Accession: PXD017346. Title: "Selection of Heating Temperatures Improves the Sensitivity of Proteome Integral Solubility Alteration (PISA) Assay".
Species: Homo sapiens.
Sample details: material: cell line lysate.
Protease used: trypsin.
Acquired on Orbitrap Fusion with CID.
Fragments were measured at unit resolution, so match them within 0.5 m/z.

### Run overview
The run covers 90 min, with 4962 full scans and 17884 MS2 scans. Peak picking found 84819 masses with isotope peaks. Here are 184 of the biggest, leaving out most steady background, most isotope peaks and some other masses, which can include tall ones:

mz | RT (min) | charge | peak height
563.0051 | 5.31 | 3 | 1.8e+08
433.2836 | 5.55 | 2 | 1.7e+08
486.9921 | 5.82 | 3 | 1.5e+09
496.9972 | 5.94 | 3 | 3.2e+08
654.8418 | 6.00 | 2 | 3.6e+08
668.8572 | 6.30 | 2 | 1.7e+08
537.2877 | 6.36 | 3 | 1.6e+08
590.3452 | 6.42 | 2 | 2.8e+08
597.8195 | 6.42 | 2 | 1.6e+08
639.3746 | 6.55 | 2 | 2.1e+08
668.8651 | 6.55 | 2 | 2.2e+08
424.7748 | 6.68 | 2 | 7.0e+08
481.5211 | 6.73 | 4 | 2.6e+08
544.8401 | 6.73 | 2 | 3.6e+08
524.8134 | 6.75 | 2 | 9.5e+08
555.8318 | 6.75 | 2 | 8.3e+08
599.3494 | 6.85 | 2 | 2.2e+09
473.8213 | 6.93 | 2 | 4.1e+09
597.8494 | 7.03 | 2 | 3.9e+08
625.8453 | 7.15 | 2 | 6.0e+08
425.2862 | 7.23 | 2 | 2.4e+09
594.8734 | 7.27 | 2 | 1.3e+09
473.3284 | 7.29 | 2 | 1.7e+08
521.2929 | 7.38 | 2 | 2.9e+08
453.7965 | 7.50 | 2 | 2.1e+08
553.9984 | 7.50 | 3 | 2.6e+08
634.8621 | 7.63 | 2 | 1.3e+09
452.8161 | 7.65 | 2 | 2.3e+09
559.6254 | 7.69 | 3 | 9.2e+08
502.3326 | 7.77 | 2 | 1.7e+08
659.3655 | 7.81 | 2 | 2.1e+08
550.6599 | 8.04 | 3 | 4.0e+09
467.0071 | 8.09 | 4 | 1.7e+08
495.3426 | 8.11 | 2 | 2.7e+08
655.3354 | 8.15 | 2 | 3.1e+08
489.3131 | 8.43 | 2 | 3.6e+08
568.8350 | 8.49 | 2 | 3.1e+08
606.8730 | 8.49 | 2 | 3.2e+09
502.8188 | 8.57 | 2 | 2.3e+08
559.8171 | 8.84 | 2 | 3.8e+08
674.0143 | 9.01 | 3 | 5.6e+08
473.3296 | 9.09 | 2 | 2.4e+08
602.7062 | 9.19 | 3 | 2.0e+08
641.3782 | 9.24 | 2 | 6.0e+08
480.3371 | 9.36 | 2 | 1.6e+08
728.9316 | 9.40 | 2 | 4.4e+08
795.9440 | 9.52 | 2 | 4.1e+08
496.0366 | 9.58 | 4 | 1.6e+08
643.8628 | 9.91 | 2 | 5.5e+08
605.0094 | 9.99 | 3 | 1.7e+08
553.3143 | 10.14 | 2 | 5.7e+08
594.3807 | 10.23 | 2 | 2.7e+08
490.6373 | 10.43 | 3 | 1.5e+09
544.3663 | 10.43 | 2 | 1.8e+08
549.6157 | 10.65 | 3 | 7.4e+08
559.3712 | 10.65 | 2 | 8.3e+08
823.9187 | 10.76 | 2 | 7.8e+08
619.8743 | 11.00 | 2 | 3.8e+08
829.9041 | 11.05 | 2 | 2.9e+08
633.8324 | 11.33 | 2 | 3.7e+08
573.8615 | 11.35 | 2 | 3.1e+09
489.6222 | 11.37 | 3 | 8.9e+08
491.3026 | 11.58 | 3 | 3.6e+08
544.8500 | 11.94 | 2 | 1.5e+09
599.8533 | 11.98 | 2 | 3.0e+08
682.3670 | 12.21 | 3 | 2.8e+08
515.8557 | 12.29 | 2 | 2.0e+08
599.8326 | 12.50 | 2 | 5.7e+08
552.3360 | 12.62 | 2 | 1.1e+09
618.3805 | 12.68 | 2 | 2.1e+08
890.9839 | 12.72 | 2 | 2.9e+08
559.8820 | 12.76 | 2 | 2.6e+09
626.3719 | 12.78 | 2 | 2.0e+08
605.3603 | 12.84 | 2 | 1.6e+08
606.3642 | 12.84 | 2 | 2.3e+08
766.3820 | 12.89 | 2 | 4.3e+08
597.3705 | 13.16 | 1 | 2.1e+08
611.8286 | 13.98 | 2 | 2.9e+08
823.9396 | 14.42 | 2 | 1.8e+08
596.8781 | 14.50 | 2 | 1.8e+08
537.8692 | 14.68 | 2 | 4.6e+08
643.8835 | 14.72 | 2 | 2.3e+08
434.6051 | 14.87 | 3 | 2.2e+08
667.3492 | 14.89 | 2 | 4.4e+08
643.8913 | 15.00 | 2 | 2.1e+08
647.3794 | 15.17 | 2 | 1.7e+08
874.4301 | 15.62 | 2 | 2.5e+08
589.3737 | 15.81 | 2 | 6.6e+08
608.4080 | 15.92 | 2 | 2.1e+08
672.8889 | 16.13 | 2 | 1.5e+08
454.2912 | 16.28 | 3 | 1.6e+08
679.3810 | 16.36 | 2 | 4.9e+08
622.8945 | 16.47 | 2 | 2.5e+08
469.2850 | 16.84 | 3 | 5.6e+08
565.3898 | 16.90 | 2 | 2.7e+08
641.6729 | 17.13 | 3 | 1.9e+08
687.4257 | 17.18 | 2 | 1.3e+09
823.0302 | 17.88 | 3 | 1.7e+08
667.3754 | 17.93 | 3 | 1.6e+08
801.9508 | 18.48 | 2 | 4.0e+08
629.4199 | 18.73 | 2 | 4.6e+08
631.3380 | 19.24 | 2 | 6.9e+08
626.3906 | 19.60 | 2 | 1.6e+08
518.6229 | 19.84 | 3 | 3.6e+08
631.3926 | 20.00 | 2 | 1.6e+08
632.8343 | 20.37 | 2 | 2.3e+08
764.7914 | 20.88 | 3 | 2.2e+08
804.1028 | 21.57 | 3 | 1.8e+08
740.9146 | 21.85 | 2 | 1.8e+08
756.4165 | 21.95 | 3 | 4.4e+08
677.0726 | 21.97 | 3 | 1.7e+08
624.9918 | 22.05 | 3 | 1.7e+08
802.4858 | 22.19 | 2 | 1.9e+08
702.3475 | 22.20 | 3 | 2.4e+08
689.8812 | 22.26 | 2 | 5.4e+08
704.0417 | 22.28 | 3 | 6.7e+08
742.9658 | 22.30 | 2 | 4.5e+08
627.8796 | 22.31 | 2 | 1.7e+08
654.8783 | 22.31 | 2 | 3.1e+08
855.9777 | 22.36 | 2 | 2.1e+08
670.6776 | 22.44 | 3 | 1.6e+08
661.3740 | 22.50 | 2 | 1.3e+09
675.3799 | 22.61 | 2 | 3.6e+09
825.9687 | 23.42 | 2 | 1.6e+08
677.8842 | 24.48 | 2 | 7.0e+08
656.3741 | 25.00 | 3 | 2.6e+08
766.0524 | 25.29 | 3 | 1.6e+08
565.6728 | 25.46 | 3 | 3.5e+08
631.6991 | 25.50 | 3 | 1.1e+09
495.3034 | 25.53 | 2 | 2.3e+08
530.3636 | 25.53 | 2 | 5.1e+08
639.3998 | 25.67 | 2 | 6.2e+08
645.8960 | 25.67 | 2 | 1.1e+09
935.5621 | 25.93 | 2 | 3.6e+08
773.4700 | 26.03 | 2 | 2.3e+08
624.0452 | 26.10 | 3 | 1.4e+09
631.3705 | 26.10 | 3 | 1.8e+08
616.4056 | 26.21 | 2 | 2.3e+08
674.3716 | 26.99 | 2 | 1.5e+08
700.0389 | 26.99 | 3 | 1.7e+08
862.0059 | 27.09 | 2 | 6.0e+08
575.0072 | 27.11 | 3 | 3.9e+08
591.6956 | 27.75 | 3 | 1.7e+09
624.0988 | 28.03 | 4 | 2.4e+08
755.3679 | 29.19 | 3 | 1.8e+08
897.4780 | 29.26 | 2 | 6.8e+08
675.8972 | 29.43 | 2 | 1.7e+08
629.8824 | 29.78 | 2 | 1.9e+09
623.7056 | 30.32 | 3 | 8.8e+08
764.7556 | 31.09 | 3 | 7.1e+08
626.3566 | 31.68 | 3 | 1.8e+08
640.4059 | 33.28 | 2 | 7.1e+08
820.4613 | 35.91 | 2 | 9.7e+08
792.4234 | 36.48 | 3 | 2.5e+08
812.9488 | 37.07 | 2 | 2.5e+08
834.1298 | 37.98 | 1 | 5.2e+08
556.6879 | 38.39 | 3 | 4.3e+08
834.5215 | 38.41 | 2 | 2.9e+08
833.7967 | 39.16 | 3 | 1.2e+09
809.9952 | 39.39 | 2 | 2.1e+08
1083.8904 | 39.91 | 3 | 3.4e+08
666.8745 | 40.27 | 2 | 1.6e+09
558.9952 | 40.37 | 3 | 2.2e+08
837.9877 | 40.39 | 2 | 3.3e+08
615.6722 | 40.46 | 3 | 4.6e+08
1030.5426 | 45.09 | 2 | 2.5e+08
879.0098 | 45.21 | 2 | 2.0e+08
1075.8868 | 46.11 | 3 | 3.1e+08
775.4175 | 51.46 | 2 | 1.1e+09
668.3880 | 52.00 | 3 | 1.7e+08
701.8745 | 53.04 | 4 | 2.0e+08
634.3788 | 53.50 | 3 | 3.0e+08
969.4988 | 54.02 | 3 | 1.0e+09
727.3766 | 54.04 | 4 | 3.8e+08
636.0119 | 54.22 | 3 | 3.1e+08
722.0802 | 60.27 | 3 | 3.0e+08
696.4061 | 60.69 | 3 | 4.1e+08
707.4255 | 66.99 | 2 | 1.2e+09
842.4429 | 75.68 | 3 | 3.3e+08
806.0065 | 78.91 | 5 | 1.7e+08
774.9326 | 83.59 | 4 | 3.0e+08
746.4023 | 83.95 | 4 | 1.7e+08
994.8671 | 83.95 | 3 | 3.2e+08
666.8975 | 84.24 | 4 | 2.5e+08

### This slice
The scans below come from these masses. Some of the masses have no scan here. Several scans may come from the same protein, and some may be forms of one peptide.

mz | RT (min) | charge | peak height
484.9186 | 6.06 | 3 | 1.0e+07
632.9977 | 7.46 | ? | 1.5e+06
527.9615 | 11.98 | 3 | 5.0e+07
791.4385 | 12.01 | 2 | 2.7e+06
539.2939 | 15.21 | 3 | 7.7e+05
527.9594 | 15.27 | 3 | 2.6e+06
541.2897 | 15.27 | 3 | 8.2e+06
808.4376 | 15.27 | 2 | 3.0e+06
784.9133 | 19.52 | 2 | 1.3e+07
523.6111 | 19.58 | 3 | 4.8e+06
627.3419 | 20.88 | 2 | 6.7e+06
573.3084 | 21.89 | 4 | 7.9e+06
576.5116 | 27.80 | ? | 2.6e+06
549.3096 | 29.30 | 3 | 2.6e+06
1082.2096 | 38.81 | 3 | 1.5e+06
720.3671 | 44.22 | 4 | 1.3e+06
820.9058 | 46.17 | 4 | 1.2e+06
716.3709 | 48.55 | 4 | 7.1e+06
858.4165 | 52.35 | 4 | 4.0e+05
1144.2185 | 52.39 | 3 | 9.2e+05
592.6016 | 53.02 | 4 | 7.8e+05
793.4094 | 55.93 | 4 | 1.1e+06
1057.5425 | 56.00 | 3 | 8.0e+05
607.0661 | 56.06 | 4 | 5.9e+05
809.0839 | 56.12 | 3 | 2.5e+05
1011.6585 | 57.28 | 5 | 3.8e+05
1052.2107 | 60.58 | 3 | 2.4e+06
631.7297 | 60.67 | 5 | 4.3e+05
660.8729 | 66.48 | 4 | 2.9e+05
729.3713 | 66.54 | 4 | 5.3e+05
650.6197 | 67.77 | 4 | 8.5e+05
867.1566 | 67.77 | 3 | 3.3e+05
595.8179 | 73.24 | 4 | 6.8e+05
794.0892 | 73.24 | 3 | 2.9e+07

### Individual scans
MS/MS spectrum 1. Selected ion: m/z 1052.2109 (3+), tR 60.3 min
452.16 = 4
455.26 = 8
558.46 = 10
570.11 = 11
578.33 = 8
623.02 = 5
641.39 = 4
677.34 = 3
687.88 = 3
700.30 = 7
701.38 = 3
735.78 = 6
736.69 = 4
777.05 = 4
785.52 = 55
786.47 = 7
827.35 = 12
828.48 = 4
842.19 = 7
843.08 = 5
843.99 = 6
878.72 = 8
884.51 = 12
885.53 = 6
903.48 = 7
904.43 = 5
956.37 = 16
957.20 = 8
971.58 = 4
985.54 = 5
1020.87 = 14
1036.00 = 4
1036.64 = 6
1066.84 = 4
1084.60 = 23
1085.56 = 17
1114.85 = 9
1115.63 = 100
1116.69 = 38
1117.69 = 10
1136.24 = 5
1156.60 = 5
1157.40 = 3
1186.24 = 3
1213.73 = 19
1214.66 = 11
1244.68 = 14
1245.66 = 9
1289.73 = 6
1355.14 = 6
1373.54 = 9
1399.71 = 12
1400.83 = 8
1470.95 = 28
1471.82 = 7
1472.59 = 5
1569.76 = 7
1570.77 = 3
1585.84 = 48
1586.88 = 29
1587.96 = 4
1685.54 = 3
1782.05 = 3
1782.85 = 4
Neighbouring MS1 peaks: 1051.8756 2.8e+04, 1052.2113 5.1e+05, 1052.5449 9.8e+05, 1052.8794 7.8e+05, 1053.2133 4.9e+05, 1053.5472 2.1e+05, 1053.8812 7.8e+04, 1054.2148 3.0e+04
Best hit: [+229.1629]-VWGNVVTVEWADPVEEPDPEVMAK[+229.1629]
Estimated confidence: 99%
Fragment assignments: y8++ 558.46, y3 578.33, y9++ 623.02, y4 677.34, y12++ or b5 785.52, b13++ 842.19, y14++ 878.72, b6 884.51, y6 903.48, y6 isotope 904.43, b15++ 956.37, y15++ 971.58, b7 985.54, b16++ 1020.87, y16++ 1036.00, b8 1084.60, y8 1115.63, y8 isotope 1116.69, y18++ 1136.24, b9 1213.73, b9 isotope 1214.66, y9 1244.68, y9 isotope 1245.66, y10 1373.54, b10 1399.71, b10 isotope 1400.83, b11 1470.95, b11 isotope 1471.82, y12 1569.76, y12 isotope 1570.77, b12 1585.84, b12 isotope 1586.88, b14 1782.05

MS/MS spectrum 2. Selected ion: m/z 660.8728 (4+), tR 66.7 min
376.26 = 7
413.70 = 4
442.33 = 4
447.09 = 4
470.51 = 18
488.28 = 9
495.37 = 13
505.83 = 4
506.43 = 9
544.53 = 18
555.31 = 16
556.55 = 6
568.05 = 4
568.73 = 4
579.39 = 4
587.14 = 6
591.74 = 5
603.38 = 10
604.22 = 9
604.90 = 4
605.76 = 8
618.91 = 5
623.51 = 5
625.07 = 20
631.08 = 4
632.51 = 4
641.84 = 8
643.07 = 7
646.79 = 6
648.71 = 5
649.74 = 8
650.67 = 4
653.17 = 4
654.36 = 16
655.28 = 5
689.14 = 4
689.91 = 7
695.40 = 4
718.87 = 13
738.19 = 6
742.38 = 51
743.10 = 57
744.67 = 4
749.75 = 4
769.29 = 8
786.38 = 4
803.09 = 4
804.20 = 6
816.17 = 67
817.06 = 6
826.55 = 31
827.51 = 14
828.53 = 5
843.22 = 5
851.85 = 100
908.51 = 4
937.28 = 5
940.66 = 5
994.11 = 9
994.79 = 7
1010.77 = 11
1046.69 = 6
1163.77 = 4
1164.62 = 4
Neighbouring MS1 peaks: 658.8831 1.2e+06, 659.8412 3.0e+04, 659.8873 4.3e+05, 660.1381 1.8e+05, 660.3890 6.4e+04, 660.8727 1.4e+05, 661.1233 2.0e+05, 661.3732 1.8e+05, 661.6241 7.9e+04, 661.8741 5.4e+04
Best hit: [+229.1629]-LVIVDGIAFPFRHDLDDLSLR
Estimated confidence: 99%
Fragment assignments: b2 442.33, y4 488.28, y12+++ 495.37, y13+++ 544.53, b3 555.31, y5 603.38, y15+++ 605.76, y16+++ 625.07, b15+++ 641.84, b4 654.36, b4 isotope 655.28, y12++ 742.38, b5 769.29, y13++ 816.17, b6 826.55, b6 isotope 827.51, y14++ 851.85, y17++ 994.11, b8 or b16-H2O++ 1010.77

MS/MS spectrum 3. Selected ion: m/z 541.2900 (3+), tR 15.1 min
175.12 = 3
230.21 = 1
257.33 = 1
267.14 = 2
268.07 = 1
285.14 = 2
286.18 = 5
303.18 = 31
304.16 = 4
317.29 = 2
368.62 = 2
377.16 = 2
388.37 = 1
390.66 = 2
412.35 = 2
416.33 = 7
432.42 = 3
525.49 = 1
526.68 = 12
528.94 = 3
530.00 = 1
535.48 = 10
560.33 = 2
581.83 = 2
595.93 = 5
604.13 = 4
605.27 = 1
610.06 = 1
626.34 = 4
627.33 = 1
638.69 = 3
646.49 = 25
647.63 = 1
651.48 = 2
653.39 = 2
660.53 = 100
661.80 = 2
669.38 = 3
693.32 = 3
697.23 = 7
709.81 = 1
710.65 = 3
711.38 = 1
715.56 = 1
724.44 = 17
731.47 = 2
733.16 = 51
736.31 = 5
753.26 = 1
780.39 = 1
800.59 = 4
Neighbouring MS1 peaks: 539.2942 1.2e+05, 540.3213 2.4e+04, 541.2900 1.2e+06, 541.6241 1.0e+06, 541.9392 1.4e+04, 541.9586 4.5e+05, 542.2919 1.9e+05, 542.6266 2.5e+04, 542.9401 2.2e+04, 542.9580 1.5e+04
Best hit: [+229.1629]-SVPLATAPMAEQR, carrying a sodium ion in place of a proton (+21.982 Da) at an undetermined site
Estimated confidence: 90%
Fragment assignments: y1 175.12, y2-H2O 285.14, y2-NH3 286.18, y2 303.18, b2 416.33, prec-H2O+++ 535.48, y11++ 604.13, b4 626.34, b4 isotope 627.33, b11++ 660.53, b12++ 724.44, y6-NH3 736.31

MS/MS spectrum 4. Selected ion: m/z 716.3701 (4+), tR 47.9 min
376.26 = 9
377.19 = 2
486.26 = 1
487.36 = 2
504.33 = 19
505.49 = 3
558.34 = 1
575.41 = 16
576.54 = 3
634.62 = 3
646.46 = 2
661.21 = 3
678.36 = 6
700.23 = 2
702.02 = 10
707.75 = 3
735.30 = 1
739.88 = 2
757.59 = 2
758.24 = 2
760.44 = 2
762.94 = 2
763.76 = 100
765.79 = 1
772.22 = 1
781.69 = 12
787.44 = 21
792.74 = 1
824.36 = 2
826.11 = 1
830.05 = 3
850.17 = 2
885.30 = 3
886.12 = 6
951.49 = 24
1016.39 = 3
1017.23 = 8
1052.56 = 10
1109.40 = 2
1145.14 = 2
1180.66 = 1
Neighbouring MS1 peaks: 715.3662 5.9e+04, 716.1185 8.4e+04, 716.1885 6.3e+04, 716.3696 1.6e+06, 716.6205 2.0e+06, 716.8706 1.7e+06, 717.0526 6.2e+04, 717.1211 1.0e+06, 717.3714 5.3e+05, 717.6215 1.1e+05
Best hit: [+229.1629]-ILQEYVEHQVDDAMMANAAQK[+229.1629]
Estimated confidence: 99%
Fragment assignments: y1 376.26, y1 isotope 377.19, y2-NH3 487.36, y2 504.33, y2 isotope 505.49, y3 575.41, y3 isotope 576.54, b18+++ 763.76, b13++ 885.30, b15++ 1016.39, b17++ 1109.40

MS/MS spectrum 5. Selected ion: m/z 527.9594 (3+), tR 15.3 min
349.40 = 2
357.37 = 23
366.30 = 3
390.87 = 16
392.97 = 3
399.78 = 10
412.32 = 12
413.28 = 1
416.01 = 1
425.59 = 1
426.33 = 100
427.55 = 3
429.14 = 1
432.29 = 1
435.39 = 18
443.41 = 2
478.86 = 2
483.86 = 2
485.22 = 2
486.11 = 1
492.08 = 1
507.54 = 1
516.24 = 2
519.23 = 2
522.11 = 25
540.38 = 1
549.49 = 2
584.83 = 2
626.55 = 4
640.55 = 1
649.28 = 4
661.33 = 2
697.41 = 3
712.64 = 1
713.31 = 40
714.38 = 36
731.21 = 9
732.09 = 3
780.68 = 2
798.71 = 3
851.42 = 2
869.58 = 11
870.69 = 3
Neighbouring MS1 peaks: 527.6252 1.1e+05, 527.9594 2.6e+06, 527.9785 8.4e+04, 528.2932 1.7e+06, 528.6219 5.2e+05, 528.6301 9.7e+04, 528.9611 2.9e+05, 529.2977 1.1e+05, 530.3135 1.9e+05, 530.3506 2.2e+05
Best hit: no confident match

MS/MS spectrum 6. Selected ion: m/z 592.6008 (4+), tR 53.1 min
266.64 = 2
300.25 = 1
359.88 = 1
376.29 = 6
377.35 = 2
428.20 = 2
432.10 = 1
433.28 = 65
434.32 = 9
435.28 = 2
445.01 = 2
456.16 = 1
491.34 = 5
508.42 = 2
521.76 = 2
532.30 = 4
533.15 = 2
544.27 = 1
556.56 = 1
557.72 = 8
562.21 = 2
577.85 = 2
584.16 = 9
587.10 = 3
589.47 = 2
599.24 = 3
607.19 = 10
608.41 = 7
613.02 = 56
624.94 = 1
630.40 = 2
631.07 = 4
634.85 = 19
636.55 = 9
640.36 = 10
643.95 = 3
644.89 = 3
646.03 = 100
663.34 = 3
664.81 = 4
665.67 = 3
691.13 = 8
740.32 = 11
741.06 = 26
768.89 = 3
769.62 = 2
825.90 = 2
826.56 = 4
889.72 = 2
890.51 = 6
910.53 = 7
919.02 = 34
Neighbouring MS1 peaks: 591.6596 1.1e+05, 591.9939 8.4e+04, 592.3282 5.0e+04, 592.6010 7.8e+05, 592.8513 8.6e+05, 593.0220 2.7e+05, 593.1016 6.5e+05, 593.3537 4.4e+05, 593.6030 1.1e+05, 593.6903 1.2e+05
Best hit: [+229.1629]-DFLLGEHLLLVGNQGVGK[+229.1629]
Estimated confidence: 99%
Fragment assignments: y1 376.29, y1 isotope 377.35, y2 433.28, y2 isotope 434.32, y3 532.30, b8++ 577.85, y4 589.47, y10++ 607.19, b9++ 634.85, b10++ 691.13, b11++ 740.32, b12++ 768.89

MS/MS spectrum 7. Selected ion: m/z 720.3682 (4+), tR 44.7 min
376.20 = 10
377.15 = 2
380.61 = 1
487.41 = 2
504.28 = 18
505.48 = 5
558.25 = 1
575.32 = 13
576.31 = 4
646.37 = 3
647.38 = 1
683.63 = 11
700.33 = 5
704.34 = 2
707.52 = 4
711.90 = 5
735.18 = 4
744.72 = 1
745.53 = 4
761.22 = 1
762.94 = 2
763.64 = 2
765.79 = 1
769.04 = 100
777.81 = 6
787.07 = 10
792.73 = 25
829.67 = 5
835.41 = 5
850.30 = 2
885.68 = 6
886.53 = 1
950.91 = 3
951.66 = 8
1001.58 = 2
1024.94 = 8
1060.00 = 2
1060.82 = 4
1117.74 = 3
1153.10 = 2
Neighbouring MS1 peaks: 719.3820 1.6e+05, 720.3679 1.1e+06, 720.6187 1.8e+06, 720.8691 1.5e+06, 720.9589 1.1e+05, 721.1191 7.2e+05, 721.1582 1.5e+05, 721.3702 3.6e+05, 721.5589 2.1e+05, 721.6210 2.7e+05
Relative to scan 4, this peptide measures about 15.99 Da heavier. Shared peaks include scan 4's b13++, y1, y2 and y3. Shifted by that mass, divided by the ion's charge: scan 4's b18+++ to 769.04.
Best hit: [+229.1629]-ILQEYVEHQVDDAMM[+15.9949]ANAAQK[+229.1629]
Estimated confidence: 80%
Next best: [+229.1629]-ILQEYVEHQVDDAM[+15.9949]MANAAQK[+229.1629] (20%)
Positional isomers that this scan does not fully resolve.
Fragment assignments under the best match: y1 376.20, y1 isotope 377.15, y2-NH3 487.41, y2 504.28, y2 isotope 505.48, y3 575.32, y3 isotope 576.31, y4 646.37, y4 isotope 647.38, b10++ 735.18, b18+++ 769.04, b11++ 792.73, b13++ 885.68, b14++ 950.91, b15++ 1024.94

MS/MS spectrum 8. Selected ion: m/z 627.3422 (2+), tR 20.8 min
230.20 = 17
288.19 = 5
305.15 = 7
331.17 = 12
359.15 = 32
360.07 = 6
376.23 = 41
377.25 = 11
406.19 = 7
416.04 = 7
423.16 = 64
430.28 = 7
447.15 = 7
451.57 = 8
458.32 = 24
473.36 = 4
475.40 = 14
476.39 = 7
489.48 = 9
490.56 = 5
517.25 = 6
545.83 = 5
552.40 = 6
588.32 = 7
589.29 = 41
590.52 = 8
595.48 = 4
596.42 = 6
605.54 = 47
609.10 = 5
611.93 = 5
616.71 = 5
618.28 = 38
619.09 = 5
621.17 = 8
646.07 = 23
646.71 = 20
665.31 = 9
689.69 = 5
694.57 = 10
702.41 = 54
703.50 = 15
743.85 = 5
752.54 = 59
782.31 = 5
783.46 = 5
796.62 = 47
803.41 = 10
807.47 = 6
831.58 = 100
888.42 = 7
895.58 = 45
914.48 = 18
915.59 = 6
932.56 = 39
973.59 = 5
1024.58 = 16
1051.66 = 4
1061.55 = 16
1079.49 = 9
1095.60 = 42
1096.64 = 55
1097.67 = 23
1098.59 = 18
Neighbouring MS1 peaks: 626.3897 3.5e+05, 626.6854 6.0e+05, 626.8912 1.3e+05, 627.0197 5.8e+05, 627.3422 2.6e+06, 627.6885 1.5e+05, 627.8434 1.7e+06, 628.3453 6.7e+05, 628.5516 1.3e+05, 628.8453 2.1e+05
Best hit: [+229.1629]-EVMLETFR
Estimated confidence: 99%
Fragment assignments: y2-NH3 305.15, a1 331.17, b1 359.15, b1 isotope 360.07, y3-NH3 406.19, y3 423.16, a2 430.28, b2 458.32, y4 552.40, b3 589.29, prec-H2O++ 618.28, y5 665.31, b4 702.41, b4 isotope 703.50, y6 796.62, a5 803.41, b5 831.58, y7 895.58, b6-H2O 914.48, b6-H2O isotope 915.59, b6 932.56, a7 1051.66, b7-H2O 1061.55, b7 1079.49

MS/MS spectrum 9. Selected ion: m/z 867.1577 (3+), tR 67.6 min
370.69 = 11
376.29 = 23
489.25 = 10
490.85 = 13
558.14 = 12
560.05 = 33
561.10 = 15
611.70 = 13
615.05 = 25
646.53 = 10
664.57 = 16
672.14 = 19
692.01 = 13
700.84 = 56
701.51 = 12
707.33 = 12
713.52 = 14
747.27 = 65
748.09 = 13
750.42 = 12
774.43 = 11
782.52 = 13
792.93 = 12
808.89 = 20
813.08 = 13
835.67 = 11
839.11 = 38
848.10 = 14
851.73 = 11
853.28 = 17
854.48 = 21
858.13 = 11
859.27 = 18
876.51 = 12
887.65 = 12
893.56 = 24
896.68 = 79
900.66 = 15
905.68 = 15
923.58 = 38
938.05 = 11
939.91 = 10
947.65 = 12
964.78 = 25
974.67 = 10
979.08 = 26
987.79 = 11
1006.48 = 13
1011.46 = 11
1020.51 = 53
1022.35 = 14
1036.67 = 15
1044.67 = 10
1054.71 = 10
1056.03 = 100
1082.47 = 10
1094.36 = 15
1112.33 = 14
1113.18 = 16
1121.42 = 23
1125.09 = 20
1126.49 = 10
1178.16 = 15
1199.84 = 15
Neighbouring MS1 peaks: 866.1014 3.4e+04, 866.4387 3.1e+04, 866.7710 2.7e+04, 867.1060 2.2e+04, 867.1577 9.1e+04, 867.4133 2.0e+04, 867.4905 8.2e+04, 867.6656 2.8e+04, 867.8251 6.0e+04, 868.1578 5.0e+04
Best hit: [+229.1629]-TRPLEFAAIGDYLDTFALK[+229.1629]
Estimated confidence: 99%
Fragment assignments: y1 376.29, y2 489.25, b9++ 615.05, b11++ 700.84, y4 707.33, b12++ 782.52, b13++ 839.11, y14++ or b14-H2O++ 887.65, b14++ 896.68, y6 923.58, b16++ 1020.51, y7 1036.67, b7 1044.67, b17++ 1056.03, y8 1199.84

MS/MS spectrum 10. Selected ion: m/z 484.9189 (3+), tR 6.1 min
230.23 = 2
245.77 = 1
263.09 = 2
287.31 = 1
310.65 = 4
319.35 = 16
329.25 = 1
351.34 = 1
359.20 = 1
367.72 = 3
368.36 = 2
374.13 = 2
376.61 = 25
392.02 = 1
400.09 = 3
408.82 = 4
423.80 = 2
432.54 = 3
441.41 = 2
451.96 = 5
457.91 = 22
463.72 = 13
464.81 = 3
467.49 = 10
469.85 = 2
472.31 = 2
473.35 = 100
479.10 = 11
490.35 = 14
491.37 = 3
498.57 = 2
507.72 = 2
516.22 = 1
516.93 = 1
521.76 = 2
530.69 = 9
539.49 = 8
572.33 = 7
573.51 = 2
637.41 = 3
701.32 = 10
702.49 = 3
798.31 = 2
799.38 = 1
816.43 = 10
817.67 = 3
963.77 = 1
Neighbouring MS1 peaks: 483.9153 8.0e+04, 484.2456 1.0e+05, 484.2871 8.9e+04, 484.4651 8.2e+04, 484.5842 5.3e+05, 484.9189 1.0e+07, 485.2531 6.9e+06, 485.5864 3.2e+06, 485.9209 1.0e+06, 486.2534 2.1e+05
Best hit: [+229.1629]-VENEDM[+15.9949]NK[+229.1629]
Estimated confidence: 99%
Fragment assignments: y3++ 319.35, y4-H2O++ 367.72, y4++ 376.61, b5++ 408.82, y5++ 441.41, y2-H2O 472.31, b6-H2O++ or y2-NH3 473.35, prec-H2O+++ 479.10, y2 490.35, y2 isotope 491.37, b7-H2O++ or b7-NH3++ 530.69, b7++ 539.49, b3 572.33, b3 isotope 573.51, y3 637.41, b4 701.32, b4 isotope 702.49, b5 816.43

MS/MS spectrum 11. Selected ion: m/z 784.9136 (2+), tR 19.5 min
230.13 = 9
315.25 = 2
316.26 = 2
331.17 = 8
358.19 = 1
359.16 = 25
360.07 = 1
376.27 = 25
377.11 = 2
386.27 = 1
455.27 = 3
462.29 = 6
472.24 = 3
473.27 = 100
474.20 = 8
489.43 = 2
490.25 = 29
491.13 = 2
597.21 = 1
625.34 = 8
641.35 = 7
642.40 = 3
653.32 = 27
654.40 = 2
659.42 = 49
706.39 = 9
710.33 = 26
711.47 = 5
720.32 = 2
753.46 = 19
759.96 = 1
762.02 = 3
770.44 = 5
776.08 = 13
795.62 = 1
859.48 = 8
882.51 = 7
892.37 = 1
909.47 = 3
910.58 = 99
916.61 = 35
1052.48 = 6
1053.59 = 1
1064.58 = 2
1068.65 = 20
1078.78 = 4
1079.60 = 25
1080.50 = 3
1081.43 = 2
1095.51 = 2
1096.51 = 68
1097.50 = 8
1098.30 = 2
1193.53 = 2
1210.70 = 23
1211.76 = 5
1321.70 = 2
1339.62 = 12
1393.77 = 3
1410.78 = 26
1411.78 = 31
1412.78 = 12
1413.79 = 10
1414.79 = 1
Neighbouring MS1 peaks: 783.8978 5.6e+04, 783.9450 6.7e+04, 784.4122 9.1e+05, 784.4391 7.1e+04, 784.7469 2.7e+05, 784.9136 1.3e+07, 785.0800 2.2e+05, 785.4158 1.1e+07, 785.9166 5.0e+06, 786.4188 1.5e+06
Best hit: [+229.1629]-EMYGAEWPK[+229.1629]
Estimated confidence: 99%
Fragment assignments: a1 331.17, b1 359.16, b1 isotope 360.07, y1 376.27, y1 isotope 377.11, y2-H2O 455.27, a2 462.29, b2-H2O 472.24, y2 473.27, y2 isotope 474.20, b2 490.25, b2 isotope 491.13, a3 625.34, y3-H2O 641.35, b3 653.32, b3 isotope 654.40, y3 659.42, b4 710.33, b4 isotope 711.47, a5 753.46, y4-H2O 770.44, prec-H2O++ 776.08, y5 859.48, a6 882.51, b6-H2O 892.37, b6 910.58, y6 916.61, y7 1079.60, y7 isotope 1080.50, b7 1096.51, b7 isotope 1097.50, b8 1193.53, y8 1210.70, y8 isotope 1211.76

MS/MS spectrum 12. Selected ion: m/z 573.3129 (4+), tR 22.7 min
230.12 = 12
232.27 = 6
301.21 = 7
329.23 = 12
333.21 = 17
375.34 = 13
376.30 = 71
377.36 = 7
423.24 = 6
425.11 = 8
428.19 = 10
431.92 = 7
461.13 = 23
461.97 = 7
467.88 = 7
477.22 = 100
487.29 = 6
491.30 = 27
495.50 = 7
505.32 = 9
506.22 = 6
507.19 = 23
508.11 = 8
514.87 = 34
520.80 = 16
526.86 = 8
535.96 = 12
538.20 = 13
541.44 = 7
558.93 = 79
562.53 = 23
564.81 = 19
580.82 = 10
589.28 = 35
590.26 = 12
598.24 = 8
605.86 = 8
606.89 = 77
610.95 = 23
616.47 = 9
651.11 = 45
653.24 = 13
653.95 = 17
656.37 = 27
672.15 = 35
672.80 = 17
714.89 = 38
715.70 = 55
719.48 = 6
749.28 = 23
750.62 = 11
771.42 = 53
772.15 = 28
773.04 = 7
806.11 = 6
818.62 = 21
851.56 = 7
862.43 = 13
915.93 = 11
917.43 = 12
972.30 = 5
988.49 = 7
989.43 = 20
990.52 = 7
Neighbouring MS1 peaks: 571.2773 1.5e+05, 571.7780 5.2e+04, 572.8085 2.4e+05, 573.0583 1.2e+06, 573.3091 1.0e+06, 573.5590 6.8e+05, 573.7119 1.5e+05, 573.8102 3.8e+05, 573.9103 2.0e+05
Best hit: [+229.1629]-VASLLEHHALQLC[+57.0215]QQTGR
Estimated confidence: 99%
Fragment assignments: y2 232.27, a1 301.21, b1 329.23, y3 333.21, y6++ 375.34, y4 461.13, y4 isotope 461.97, b11+++ 477.22, b3 487.29, b12+++ 514.87, y13+++ 526.86, b8++ 558.93, y5 589.28, y5 isotope 590.26, b14+++ 610.95, b10++ 651.11, y11++ 656.37, b11++ 714.89, y6 749.28, b12++ 771.42, b13++ 851.56, y7 862.43, b14++ 915.93

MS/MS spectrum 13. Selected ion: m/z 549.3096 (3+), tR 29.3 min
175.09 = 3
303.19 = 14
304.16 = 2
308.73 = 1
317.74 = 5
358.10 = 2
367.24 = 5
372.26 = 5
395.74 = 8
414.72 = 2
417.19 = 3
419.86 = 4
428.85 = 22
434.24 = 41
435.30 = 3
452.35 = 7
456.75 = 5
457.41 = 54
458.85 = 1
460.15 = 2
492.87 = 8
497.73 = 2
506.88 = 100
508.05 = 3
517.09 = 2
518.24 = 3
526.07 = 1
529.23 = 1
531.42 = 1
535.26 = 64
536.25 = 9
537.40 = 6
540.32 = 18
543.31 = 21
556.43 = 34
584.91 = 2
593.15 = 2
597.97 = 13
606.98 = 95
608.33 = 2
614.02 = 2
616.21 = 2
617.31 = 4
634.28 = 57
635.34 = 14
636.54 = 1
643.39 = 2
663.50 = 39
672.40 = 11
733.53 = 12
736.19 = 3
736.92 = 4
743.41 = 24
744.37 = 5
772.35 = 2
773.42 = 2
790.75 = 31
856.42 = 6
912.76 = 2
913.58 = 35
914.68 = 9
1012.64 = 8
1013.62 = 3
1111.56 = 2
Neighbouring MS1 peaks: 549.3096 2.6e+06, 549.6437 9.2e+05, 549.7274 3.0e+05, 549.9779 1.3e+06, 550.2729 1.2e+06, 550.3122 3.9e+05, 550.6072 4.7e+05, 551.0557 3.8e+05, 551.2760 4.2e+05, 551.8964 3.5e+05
Best hit: [+229.1629]-LAAEELGVVTMQR
Estimated confidence: 99%
Fragment assignments: y1 175.09, y2 303.19, y5++ 317.74, y6++ 367.24, y7++ 395.74, y3-NH3 417.19, b6-H2O++ 419.86, b6++ 428.85, y3 434.24, y3 isotope 435.30, y8++ 452.35, b7++ or a3 457.41, b8++ 506.88, y4-NH3 518.24, y4 535.26, y4 isotope 536.25, prec-H2O+++ 543.31, b9++ 556.43, b10-H2O++ 597.97, b10++ 606.98, y5 634.28, y5 isotope 635.34, b11-H2O++ 663.50, b11++ 672.40, y6 733.53, b5 743.41, b5 isotope 744.37, b6 856.42, b7 913.58, b7 isotope 914.68, b8 1012.64, b8 isotope 1013.62

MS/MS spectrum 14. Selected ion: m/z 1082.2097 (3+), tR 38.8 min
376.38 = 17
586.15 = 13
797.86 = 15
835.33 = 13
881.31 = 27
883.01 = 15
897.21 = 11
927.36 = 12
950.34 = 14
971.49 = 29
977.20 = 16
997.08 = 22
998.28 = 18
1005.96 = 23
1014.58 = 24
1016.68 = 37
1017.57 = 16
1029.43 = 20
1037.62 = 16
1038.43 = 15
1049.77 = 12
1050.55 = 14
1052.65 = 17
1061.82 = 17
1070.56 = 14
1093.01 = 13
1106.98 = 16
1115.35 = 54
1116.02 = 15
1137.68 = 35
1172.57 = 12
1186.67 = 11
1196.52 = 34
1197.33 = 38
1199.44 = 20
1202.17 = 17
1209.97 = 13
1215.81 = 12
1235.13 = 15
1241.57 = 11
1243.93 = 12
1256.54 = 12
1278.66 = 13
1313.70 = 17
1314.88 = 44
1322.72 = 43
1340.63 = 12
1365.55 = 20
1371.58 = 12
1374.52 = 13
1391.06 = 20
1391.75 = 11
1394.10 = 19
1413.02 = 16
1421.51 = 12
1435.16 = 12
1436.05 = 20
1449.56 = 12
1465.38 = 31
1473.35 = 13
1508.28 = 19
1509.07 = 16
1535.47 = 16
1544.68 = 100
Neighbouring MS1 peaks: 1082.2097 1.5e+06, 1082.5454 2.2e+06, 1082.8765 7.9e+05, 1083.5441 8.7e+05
Best hit: unassigned

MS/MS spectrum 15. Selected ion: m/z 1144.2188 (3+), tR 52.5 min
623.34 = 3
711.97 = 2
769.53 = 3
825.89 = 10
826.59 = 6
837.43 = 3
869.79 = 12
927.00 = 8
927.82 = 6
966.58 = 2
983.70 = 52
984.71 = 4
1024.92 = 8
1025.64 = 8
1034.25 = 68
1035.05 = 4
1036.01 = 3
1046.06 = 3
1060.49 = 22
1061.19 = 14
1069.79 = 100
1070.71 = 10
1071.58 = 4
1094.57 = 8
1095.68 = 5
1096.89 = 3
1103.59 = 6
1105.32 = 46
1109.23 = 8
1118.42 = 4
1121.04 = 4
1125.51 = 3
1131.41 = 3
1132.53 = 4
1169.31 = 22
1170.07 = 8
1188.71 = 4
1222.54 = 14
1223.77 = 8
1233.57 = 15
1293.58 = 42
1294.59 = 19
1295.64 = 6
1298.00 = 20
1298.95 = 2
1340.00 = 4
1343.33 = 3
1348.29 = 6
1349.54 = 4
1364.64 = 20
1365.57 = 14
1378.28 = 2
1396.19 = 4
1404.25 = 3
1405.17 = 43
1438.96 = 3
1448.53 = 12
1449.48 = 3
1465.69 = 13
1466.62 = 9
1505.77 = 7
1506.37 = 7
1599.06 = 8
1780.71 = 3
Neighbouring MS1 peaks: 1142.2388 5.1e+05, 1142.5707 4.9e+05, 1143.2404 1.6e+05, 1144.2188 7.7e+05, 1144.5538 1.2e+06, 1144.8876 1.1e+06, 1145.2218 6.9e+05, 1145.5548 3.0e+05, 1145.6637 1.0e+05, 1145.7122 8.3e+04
Best hit: [+229.1629]-EALK[+229.1629]DEYDDLSDLTAAQQETLSDWES
Estimated confidence: 99%
Fragment assignments: y5 623.34, b8++ 711.97, b9++ 769.53, b10++ 825.89, y7 837.43, b11++ 869.79, b12++ 927.00, y8 966.58, b13++ 983.70, b14++ 1034.25, b15-H2O++ 1060.49, b15++ 1069.79, y9 1094.57, y9 isotope 1095.68, b16++ 1105.32, b17++ 1169.31, y10 1222.54, b18++ 1233.57, y11 1293.58, y11 isotope 1294.59, b19++ 1298.00, b20++ 1348.29, y12 1364.64, y12 isotope 1365.57, b21++ 1405.17, b22++ 1448.53, y13 1465.69, y13 isotope 1466.62, b23++ 1505.77, b24++ 1599.06, y16 1780.71

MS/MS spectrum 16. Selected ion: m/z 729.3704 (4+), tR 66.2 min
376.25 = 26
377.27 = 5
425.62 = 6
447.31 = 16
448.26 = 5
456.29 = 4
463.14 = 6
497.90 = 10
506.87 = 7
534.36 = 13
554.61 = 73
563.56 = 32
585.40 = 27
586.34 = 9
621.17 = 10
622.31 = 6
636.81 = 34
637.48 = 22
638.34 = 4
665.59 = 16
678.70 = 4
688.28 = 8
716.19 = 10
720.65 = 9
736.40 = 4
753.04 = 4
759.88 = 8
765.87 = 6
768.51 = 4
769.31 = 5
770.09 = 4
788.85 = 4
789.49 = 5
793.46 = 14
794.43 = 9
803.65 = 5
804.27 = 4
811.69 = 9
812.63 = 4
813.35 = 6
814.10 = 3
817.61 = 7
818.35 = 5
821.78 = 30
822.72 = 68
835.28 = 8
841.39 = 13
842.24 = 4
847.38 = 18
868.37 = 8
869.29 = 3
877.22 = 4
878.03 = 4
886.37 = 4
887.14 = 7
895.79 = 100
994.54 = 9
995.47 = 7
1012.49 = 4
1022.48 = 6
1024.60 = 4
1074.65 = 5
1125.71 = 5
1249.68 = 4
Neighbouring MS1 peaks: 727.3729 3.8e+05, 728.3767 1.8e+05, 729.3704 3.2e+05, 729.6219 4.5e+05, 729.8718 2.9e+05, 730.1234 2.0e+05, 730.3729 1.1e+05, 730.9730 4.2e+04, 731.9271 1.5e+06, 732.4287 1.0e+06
Best hit: [+229.1629]-LLEPSVGSLFGDDEDDDLFSSAK[+229.1629]
Estimated confidence: 99%
Fragment assignments: y1 376.25, y1 isotope 377.27, y2 447.31, y2 isotope 448.26, b2 456.29, y3 534.36, b9++ 563.56, b3 585.40, b3 isotope 586.34, b10++ 636.81, b11++ 665.59, y5 768.51, y12++ 793.46, y13++ 821.78, y14++ 895.79, b8-H2O 994.54, b8 1012.49, b9 1125.71

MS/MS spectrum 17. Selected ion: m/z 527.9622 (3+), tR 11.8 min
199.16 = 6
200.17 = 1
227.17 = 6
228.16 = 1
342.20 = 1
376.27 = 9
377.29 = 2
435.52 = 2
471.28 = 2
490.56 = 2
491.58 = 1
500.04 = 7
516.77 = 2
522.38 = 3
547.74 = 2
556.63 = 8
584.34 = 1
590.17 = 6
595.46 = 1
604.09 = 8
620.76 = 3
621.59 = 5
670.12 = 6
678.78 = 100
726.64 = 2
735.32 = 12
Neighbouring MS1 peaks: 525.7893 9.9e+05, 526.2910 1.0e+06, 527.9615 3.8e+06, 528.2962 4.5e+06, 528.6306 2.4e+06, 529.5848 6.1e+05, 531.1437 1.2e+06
Best hit: ILDEIEEHNIK[+229.1629]
Estimated confidence: 99%
Fragment assignments: a2 199.16, b2 227.17, b3 342.20, y1 376.27, y1 isotope 377.29, y5++ 435.52, y6++ 500.04, b5 584.34, b10++ 604.09, y8++ 620.76, y9++ 678.78, y10++ 735.32

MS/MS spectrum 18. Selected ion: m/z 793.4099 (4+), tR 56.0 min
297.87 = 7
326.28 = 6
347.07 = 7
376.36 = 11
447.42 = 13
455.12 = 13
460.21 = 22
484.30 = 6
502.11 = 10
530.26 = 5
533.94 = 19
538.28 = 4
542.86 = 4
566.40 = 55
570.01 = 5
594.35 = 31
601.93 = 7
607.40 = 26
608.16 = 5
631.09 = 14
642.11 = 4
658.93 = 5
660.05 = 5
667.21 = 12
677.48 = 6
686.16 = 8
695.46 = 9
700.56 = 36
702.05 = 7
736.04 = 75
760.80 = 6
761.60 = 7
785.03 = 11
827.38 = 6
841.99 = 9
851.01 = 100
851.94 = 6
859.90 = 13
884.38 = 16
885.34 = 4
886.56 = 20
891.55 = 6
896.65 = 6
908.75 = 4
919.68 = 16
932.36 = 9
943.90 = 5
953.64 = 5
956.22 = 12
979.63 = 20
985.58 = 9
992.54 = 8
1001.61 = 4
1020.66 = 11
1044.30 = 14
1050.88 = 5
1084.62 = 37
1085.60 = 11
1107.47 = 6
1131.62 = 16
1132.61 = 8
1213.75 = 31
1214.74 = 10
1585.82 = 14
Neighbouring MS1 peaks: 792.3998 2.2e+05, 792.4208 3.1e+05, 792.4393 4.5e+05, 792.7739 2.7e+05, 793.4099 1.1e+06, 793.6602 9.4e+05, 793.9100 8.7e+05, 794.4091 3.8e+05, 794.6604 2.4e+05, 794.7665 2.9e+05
Against scan 1, this peptide measures about 16.00 Da heavier. Recurring here: that scan's b7, b8, b9, b15++ and b16++. Moved by the same mass, divided by the ion's charge: that scan's y3 to 594.35, y6 to 919.68, y8 to 1131.62, y8++ to 566.40, y9++ to 631.09.
Best hit: [+229.1629]-VWGNVVTVEWADPVEEPDPEVM[+15.9949]AK[+229.1629]
Estimated confidence: 99%
Fragment assignments: y3++ 297.87, y1 376.36, y2 447.42, y6++ 460.21, b8++ 542.86, y8++ 566.40, y3 594.35, b9++ 607.40, y9++ 631.09, y10++ 695.46, b10++ 700.56, b11++ 736.04, b13++ or y13-H2O++ 841.99, y13++ 851.01, y14++ 886.56, b14++ 891.55, y6 919.68, b15++ 956.22, y15++ 979.63, b7 985.58, b16++ 1020.66, y16++ 1044.30, b8 1084.62, b8 isotope 1085.60, y8 1131.62, y8 isotope 1132.61, b9 1213.75, b9 isotope 1214.74, y12 or b12 1585.82

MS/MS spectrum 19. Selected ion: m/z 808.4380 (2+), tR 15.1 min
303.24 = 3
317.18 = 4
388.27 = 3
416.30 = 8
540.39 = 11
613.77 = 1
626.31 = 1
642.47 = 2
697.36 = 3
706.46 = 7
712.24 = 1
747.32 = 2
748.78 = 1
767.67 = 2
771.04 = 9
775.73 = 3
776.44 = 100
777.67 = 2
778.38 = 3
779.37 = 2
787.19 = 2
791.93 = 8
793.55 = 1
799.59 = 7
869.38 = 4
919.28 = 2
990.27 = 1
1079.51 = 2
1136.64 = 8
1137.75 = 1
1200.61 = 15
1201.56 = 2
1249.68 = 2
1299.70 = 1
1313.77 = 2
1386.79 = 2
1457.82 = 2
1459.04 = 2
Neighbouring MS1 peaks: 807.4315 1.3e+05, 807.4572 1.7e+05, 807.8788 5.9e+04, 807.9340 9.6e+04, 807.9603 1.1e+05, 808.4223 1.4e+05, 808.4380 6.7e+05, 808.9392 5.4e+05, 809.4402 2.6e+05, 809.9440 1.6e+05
Best hit: [+229.1629]-SVPLATAPM[+15.9949]AEQR
Estimated confidence: 99%
Fragment assignments: y2 303.24, b1 317.18, a2 388.27, b2 416.30, b5 697.36, prec-H2O++ 799.59, b7 869.38, y11 1200.61, y11 isotope 1201.56, b11 1313.77

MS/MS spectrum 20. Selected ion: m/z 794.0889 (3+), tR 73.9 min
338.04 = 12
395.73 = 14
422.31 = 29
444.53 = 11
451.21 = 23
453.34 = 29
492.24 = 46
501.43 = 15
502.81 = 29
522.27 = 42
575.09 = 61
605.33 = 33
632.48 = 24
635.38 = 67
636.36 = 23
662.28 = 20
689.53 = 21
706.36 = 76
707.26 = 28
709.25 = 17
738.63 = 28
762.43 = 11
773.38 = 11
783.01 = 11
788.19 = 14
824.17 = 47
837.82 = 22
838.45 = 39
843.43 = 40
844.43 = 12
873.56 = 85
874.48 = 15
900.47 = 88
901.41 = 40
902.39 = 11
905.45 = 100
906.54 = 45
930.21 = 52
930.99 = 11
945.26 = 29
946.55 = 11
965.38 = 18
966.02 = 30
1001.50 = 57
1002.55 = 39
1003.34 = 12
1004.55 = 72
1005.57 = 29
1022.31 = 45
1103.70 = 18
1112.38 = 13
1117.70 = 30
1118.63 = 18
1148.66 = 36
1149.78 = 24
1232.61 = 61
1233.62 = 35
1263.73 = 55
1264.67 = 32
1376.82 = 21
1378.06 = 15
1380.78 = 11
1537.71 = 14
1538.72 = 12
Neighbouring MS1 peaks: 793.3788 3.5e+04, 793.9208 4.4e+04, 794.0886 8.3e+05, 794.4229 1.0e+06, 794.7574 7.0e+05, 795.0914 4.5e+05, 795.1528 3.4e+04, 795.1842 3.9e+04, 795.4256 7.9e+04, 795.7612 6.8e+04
Best hit: [+229.1629]-FDLGQDVIDFTGHALALYR
Estimated confidence: 99%
Fragment assignments: y2 338.04, b5++ 395.73, y7++ or y11+++ 422.31, y3 451.21, b6++ 453.34, b2 492.24, y9++ 501.43, b7++ 502.81, y4 522.27, y10++ 575.09, b3 605.33, y11++ 632.48, y5 635.38, y5 isotope 636.36, b4 662.28, y6 706.36, y6 isotope 707.26, y13++ 738.63, a5 762.43, b5-NH3 773.38, prec-H2O+++ 788.19, b13++ 837.82, y7 843.43, y7 isotope 844.43, b14++ 873.56, y8 900.47, y8 isotope 901.41, b6 905.45, b6 isotope 906.54, b15++ 930.21, y17++ 945.26, b16++ 965.38, y9 1001.50, b7 1004.55, b7 isotope 1005.57, b17++ 1022.31, b18++ 1103.70, b8 1117.70, b8 isotope 1118.63, y10 1148.66, y10 isotope 1149.78, b9 1232.61, b9 isotope 1233.62, y11 1263.73, y11 isotope 1264.67, y12 1376.82, b12 1537.71, b12 isotope 1538.72

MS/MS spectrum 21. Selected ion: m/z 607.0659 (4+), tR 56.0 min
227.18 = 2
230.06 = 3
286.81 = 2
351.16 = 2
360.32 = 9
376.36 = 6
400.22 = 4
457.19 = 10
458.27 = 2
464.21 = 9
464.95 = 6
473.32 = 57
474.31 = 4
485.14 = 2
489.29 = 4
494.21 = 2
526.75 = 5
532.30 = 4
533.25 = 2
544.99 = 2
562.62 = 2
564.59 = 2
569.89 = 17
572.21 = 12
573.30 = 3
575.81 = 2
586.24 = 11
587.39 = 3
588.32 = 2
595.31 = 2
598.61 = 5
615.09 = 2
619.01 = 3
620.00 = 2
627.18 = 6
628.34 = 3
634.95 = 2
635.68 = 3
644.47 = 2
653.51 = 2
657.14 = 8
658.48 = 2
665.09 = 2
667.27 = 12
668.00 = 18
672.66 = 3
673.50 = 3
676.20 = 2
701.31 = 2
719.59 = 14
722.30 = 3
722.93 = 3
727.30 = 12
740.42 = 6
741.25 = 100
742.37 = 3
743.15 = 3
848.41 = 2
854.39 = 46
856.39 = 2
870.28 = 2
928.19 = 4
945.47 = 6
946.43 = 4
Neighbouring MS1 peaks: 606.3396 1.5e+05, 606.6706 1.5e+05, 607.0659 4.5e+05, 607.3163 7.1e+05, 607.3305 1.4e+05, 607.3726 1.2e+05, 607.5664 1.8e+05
Best hit: [+229.1629]-ILYSHLVDYFPEFDGPQR
Estimated confidence: 99%
Fragment assignments: y6++ 360.32, y3 400.22, y4 457.19, y4 isotope 458.27, y8++ 473.32, y5 572.21, y5 isotope 573.30, b8++ 586.24, b9++ 667.27, y6-H2O 701.31, y6 719.59, b10++ 741.25, y7 848.41, b12++ 854.39, y8 945.47, y8 isotope 946.43

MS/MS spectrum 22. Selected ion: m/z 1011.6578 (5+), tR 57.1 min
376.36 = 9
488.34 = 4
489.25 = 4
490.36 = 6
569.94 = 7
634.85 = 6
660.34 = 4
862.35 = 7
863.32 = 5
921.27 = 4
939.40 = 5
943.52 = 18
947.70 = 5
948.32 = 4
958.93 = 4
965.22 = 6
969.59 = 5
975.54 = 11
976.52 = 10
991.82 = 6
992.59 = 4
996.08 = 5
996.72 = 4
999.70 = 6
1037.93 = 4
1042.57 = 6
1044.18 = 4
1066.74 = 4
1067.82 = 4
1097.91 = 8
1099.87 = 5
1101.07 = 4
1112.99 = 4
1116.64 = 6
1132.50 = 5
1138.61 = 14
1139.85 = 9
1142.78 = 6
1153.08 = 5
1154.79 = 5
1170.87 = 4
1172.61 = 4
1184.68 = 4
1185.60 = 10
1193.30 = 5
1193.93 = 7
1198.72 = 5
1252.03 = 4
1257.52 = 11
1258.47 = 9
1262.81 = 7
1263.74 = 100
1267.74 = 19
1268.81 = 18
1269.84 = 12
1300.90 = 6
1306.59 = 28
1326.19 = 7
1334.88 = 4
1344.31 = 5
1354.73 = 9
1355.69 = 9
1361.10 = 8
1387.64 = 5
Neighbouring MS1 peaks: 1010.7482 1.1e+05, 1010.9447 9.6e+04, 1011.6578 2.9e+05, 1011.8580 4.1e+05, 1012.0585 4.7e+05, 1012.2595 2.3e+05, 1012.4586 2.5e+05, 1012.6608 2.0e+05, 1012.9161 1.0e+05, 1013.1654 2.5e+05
Best hit: [+229.1629]-FVAISDLYEPIDDGC[+57.0215]ESQVFC[+57.0215]SC[+57.0215]SYDATTHFETTC[+57.0215]NDIK[+229.1629] as its M+1 isotope
Estimated confidence: 90%
Fragment assignments: y1 376.36, b4 660.34, b6 862.35, b7 975.54, b8 1138.61, b19++ 1184.68, b9 1267.74, b9 isotope 1268.81

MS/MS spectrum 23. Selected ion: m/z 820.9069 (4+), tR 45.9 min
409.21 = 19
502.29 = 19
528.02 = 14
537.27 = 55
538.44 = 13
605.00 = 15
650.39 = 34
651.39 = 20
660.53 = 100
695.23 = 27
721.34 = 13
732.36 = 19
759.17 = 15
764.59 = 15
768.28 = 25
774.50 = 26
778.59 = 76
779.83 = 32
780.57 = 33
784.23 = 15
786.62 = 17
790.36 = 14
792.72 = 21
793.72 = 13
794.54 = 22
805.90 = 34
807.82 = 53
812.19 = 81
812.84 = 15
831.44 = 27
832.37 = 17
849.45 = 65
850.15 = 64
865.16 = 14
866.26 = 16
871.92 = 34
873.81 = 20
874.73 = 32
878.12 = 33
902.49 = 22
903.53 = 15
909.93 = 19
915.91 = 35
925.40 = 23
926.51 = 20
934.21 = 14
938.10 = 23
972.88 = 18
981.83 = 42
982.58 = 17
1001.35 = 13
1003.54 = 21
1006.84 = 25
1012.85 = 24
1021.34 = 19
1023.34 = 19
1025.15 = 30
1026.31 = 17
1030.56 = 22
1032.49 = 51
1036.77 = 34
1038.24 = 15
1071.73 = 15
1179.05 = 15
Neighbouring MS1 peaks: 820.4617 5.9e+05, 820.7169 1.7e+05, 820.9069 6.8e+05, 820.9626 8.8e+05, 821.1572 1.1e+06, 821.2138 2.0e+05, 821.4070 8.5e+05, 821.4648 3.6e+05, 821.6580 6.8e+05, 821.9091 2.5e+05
Best hit: [+229.1629]-EEMIVATSQTSQYGGDLTNTFGAIQYAR
Estimated confidence: 99%
Fragment assignments: y3 409.21, y4 537.27, y4 isotope 538.44, y5 650.39, y6 721.34, b4 732.36, y7 778.59, y15++ 792.72, b5 831.44, b5 isotope 832.37, y16++ 873.81, b14++ 878.12, b6 902.49, b6 isotope 903.53, y8 925.40, y17++ 938.10, y18++ 981.83, b7 1003.54, y19++ 1032.49

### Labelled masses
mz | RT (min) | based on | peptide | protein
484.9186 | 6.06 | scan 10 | [+229.1629]-VENEDM[+15.9949]NK[+229.1629] | SEPTIN2
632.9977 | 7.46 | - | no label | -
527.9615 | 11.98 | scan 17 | ILDEIEEHNIK[+229.1629] | SEPTIN2
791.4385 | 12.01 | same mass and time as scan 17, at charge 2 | ILDEIEEHNIK[+229.1629] | SEPTIN2
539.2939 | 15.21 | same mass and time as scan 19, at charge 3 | [+229.1629]-SVPLATAPM[+15.9949]AEQR | COPG1
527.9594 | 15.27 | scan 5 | no label | -
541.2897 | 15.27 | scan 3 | [+229.1629]-SVPLATAPMAEQR, carrying a sodium ion in place of a proton (+21.982 Da) at an undetermined site | COPG1
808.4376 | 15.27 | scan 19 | [+229.1629]-SVPLATAPM[+15.9949]AEQR | COPG1
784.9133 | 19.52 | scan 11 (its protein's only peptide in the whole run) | [+229.1629]-EMYGAEWPK[+229.1629] | GLTP (rests on one peptide)
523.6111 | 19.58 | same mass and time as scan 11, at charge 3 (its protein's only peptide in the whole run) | [+229.1629]-EMYGAEWPK[+229.1629] | GLTP (rests on one peptide)
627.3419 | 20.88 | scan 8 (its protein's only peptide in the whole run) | [+229.1629]-EVMLETFR | ZNF440 (or a close relative) (rests on one peptide)
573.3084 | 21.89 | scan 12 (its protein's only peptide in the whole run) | [+229.1629]-VASLLEHHALQLC[+57.0215]QQTGR | CCDC22 (rests on one peptide)
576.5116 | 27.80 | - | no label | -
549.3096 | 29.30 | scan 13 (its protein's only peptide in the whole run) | [+229.1629]-LAAEELGVVTMQR | CACHD1 (rests on one peptide)
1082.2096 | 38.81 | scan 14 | no label | -
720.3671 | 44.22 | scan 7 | [+229.1629]-ILQEYVEHQVDDAMM[+15.9949]ANAAQK[+229.1629] (site uncertain) | ASNS
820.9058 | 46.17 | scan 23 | [+229.1629]-EEMIVATSQTSQYGGDLTNTFGAIQYAR | ITGA2
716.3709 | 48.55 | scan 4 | [+229.1629]-ILQEYVEHQVDDAMMANAAQK[+229.1629] | ASNS
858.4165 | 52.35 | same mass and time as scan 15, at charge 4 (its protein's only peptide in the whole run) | [+229.1629]-EALK[+229.1629]DEYDDLSDLTAAQQETLSDWES | PGRMC1 (rests on one peptide)
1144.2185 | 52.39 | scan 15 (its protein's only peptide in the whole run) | [+229.1629]-EALK[+229.1629]DEYDDLSDLTAAQQETLSDWES | PGRMC1 (rests on one peptide)
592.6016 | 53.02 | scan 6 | [+229.1629]-DFLLGEHLLLVGNQGVGK[+229.1629] | VWA8
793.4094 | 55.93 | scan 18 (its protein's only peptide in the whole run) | [+229.1629]-VWGNVVTVEWADPVEEPDPEVM[+15.9949]AK[+229.1629] | HNRNPR (rests on one peptide)
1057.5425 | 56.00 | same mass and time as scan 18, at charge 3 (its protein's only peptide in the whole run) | [+229.1629]-VWGNVVTVEWADPVEEPDPEVM[+15.9949]AK[+229.1629] | HNRNPR (rests on one peptide)
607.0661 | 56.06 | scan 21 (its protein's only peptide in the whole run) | [+229.1629]-ILYSHLVDYFPEFDGPQR | GNA11 (rests on one peptide)
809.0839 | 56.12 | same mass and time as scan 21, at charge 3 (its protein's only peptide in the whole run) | [+229.1629]-ILYSHLVDYFPEFDGPQR | GNA11 (rests on one peptide)
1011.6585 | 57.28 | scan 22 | [+229.1629]-FVAISDLYEPIDDGC[+57.0215]ESQVFC[+57.0215]SC[+57.0215]SYDATTHFETTC[+57.0215]NDIK[+229.1629] as its M+1 isotope | GDI1
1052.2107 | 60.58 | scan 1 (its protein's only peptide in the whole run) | [+229.1629]-VWGNVVTVEWADPVEEPDPEVMAK[+229.1629] | HNRNPR (rests on one peptide)
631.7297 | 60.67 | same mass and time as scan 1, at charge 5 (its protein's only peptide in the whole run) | [+229.1629]-VWGNVVTVEWADPVEEPDPEVMAK[+229.1629] | HNRNPR (rests on one peptide)
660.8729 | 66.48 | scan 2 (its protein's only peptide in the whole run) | [+229.1629]-LVIVDGIAFPFRHDLDDLSLR | RAD51C (rests on one peptide)
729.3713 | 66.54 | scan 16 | [+229.1629]-LLEPSVGSLFGDDEDDDLFSSAK[+229.1629] | WASHC2A (or a close relative)
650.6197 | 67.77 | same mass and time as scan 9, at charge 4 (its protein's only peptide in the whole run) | [+229.1629]-TRPLEFAAIGDYLDTFALK[+229.1629] | SNX30 (rests on one peptide)
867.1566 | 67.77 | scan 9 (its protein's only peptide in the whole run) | [+229.1629]-TRPLEFAAIGDYLDTFALK[+229.1629] | SNX30 (rests on one peptide)
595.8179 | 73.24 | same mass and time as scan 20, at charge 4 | [+229.1629]-FDLGQDVIDFTGHALALYR | GDI1 (or a close relative)
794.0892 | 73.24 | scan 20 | [+229.1629]-FDLGQDVIDFTGHALALYR | GDI1 (or a close relative)

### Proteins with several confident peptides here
- Scans 10 and 17: 2 peptides of Septin-2 (SEPTIN2, Q15019). These scans cover residues 199-209 and 311-318 of its 361 residues.
- Scans 20 and 22: 2 peptides of Rab GDP dissociation inhibitor alpha (GDI1, P31150). These scans cover residues 175-193 and 380-418 of its 447 residues. 1 of the peptides could also come from a close relative.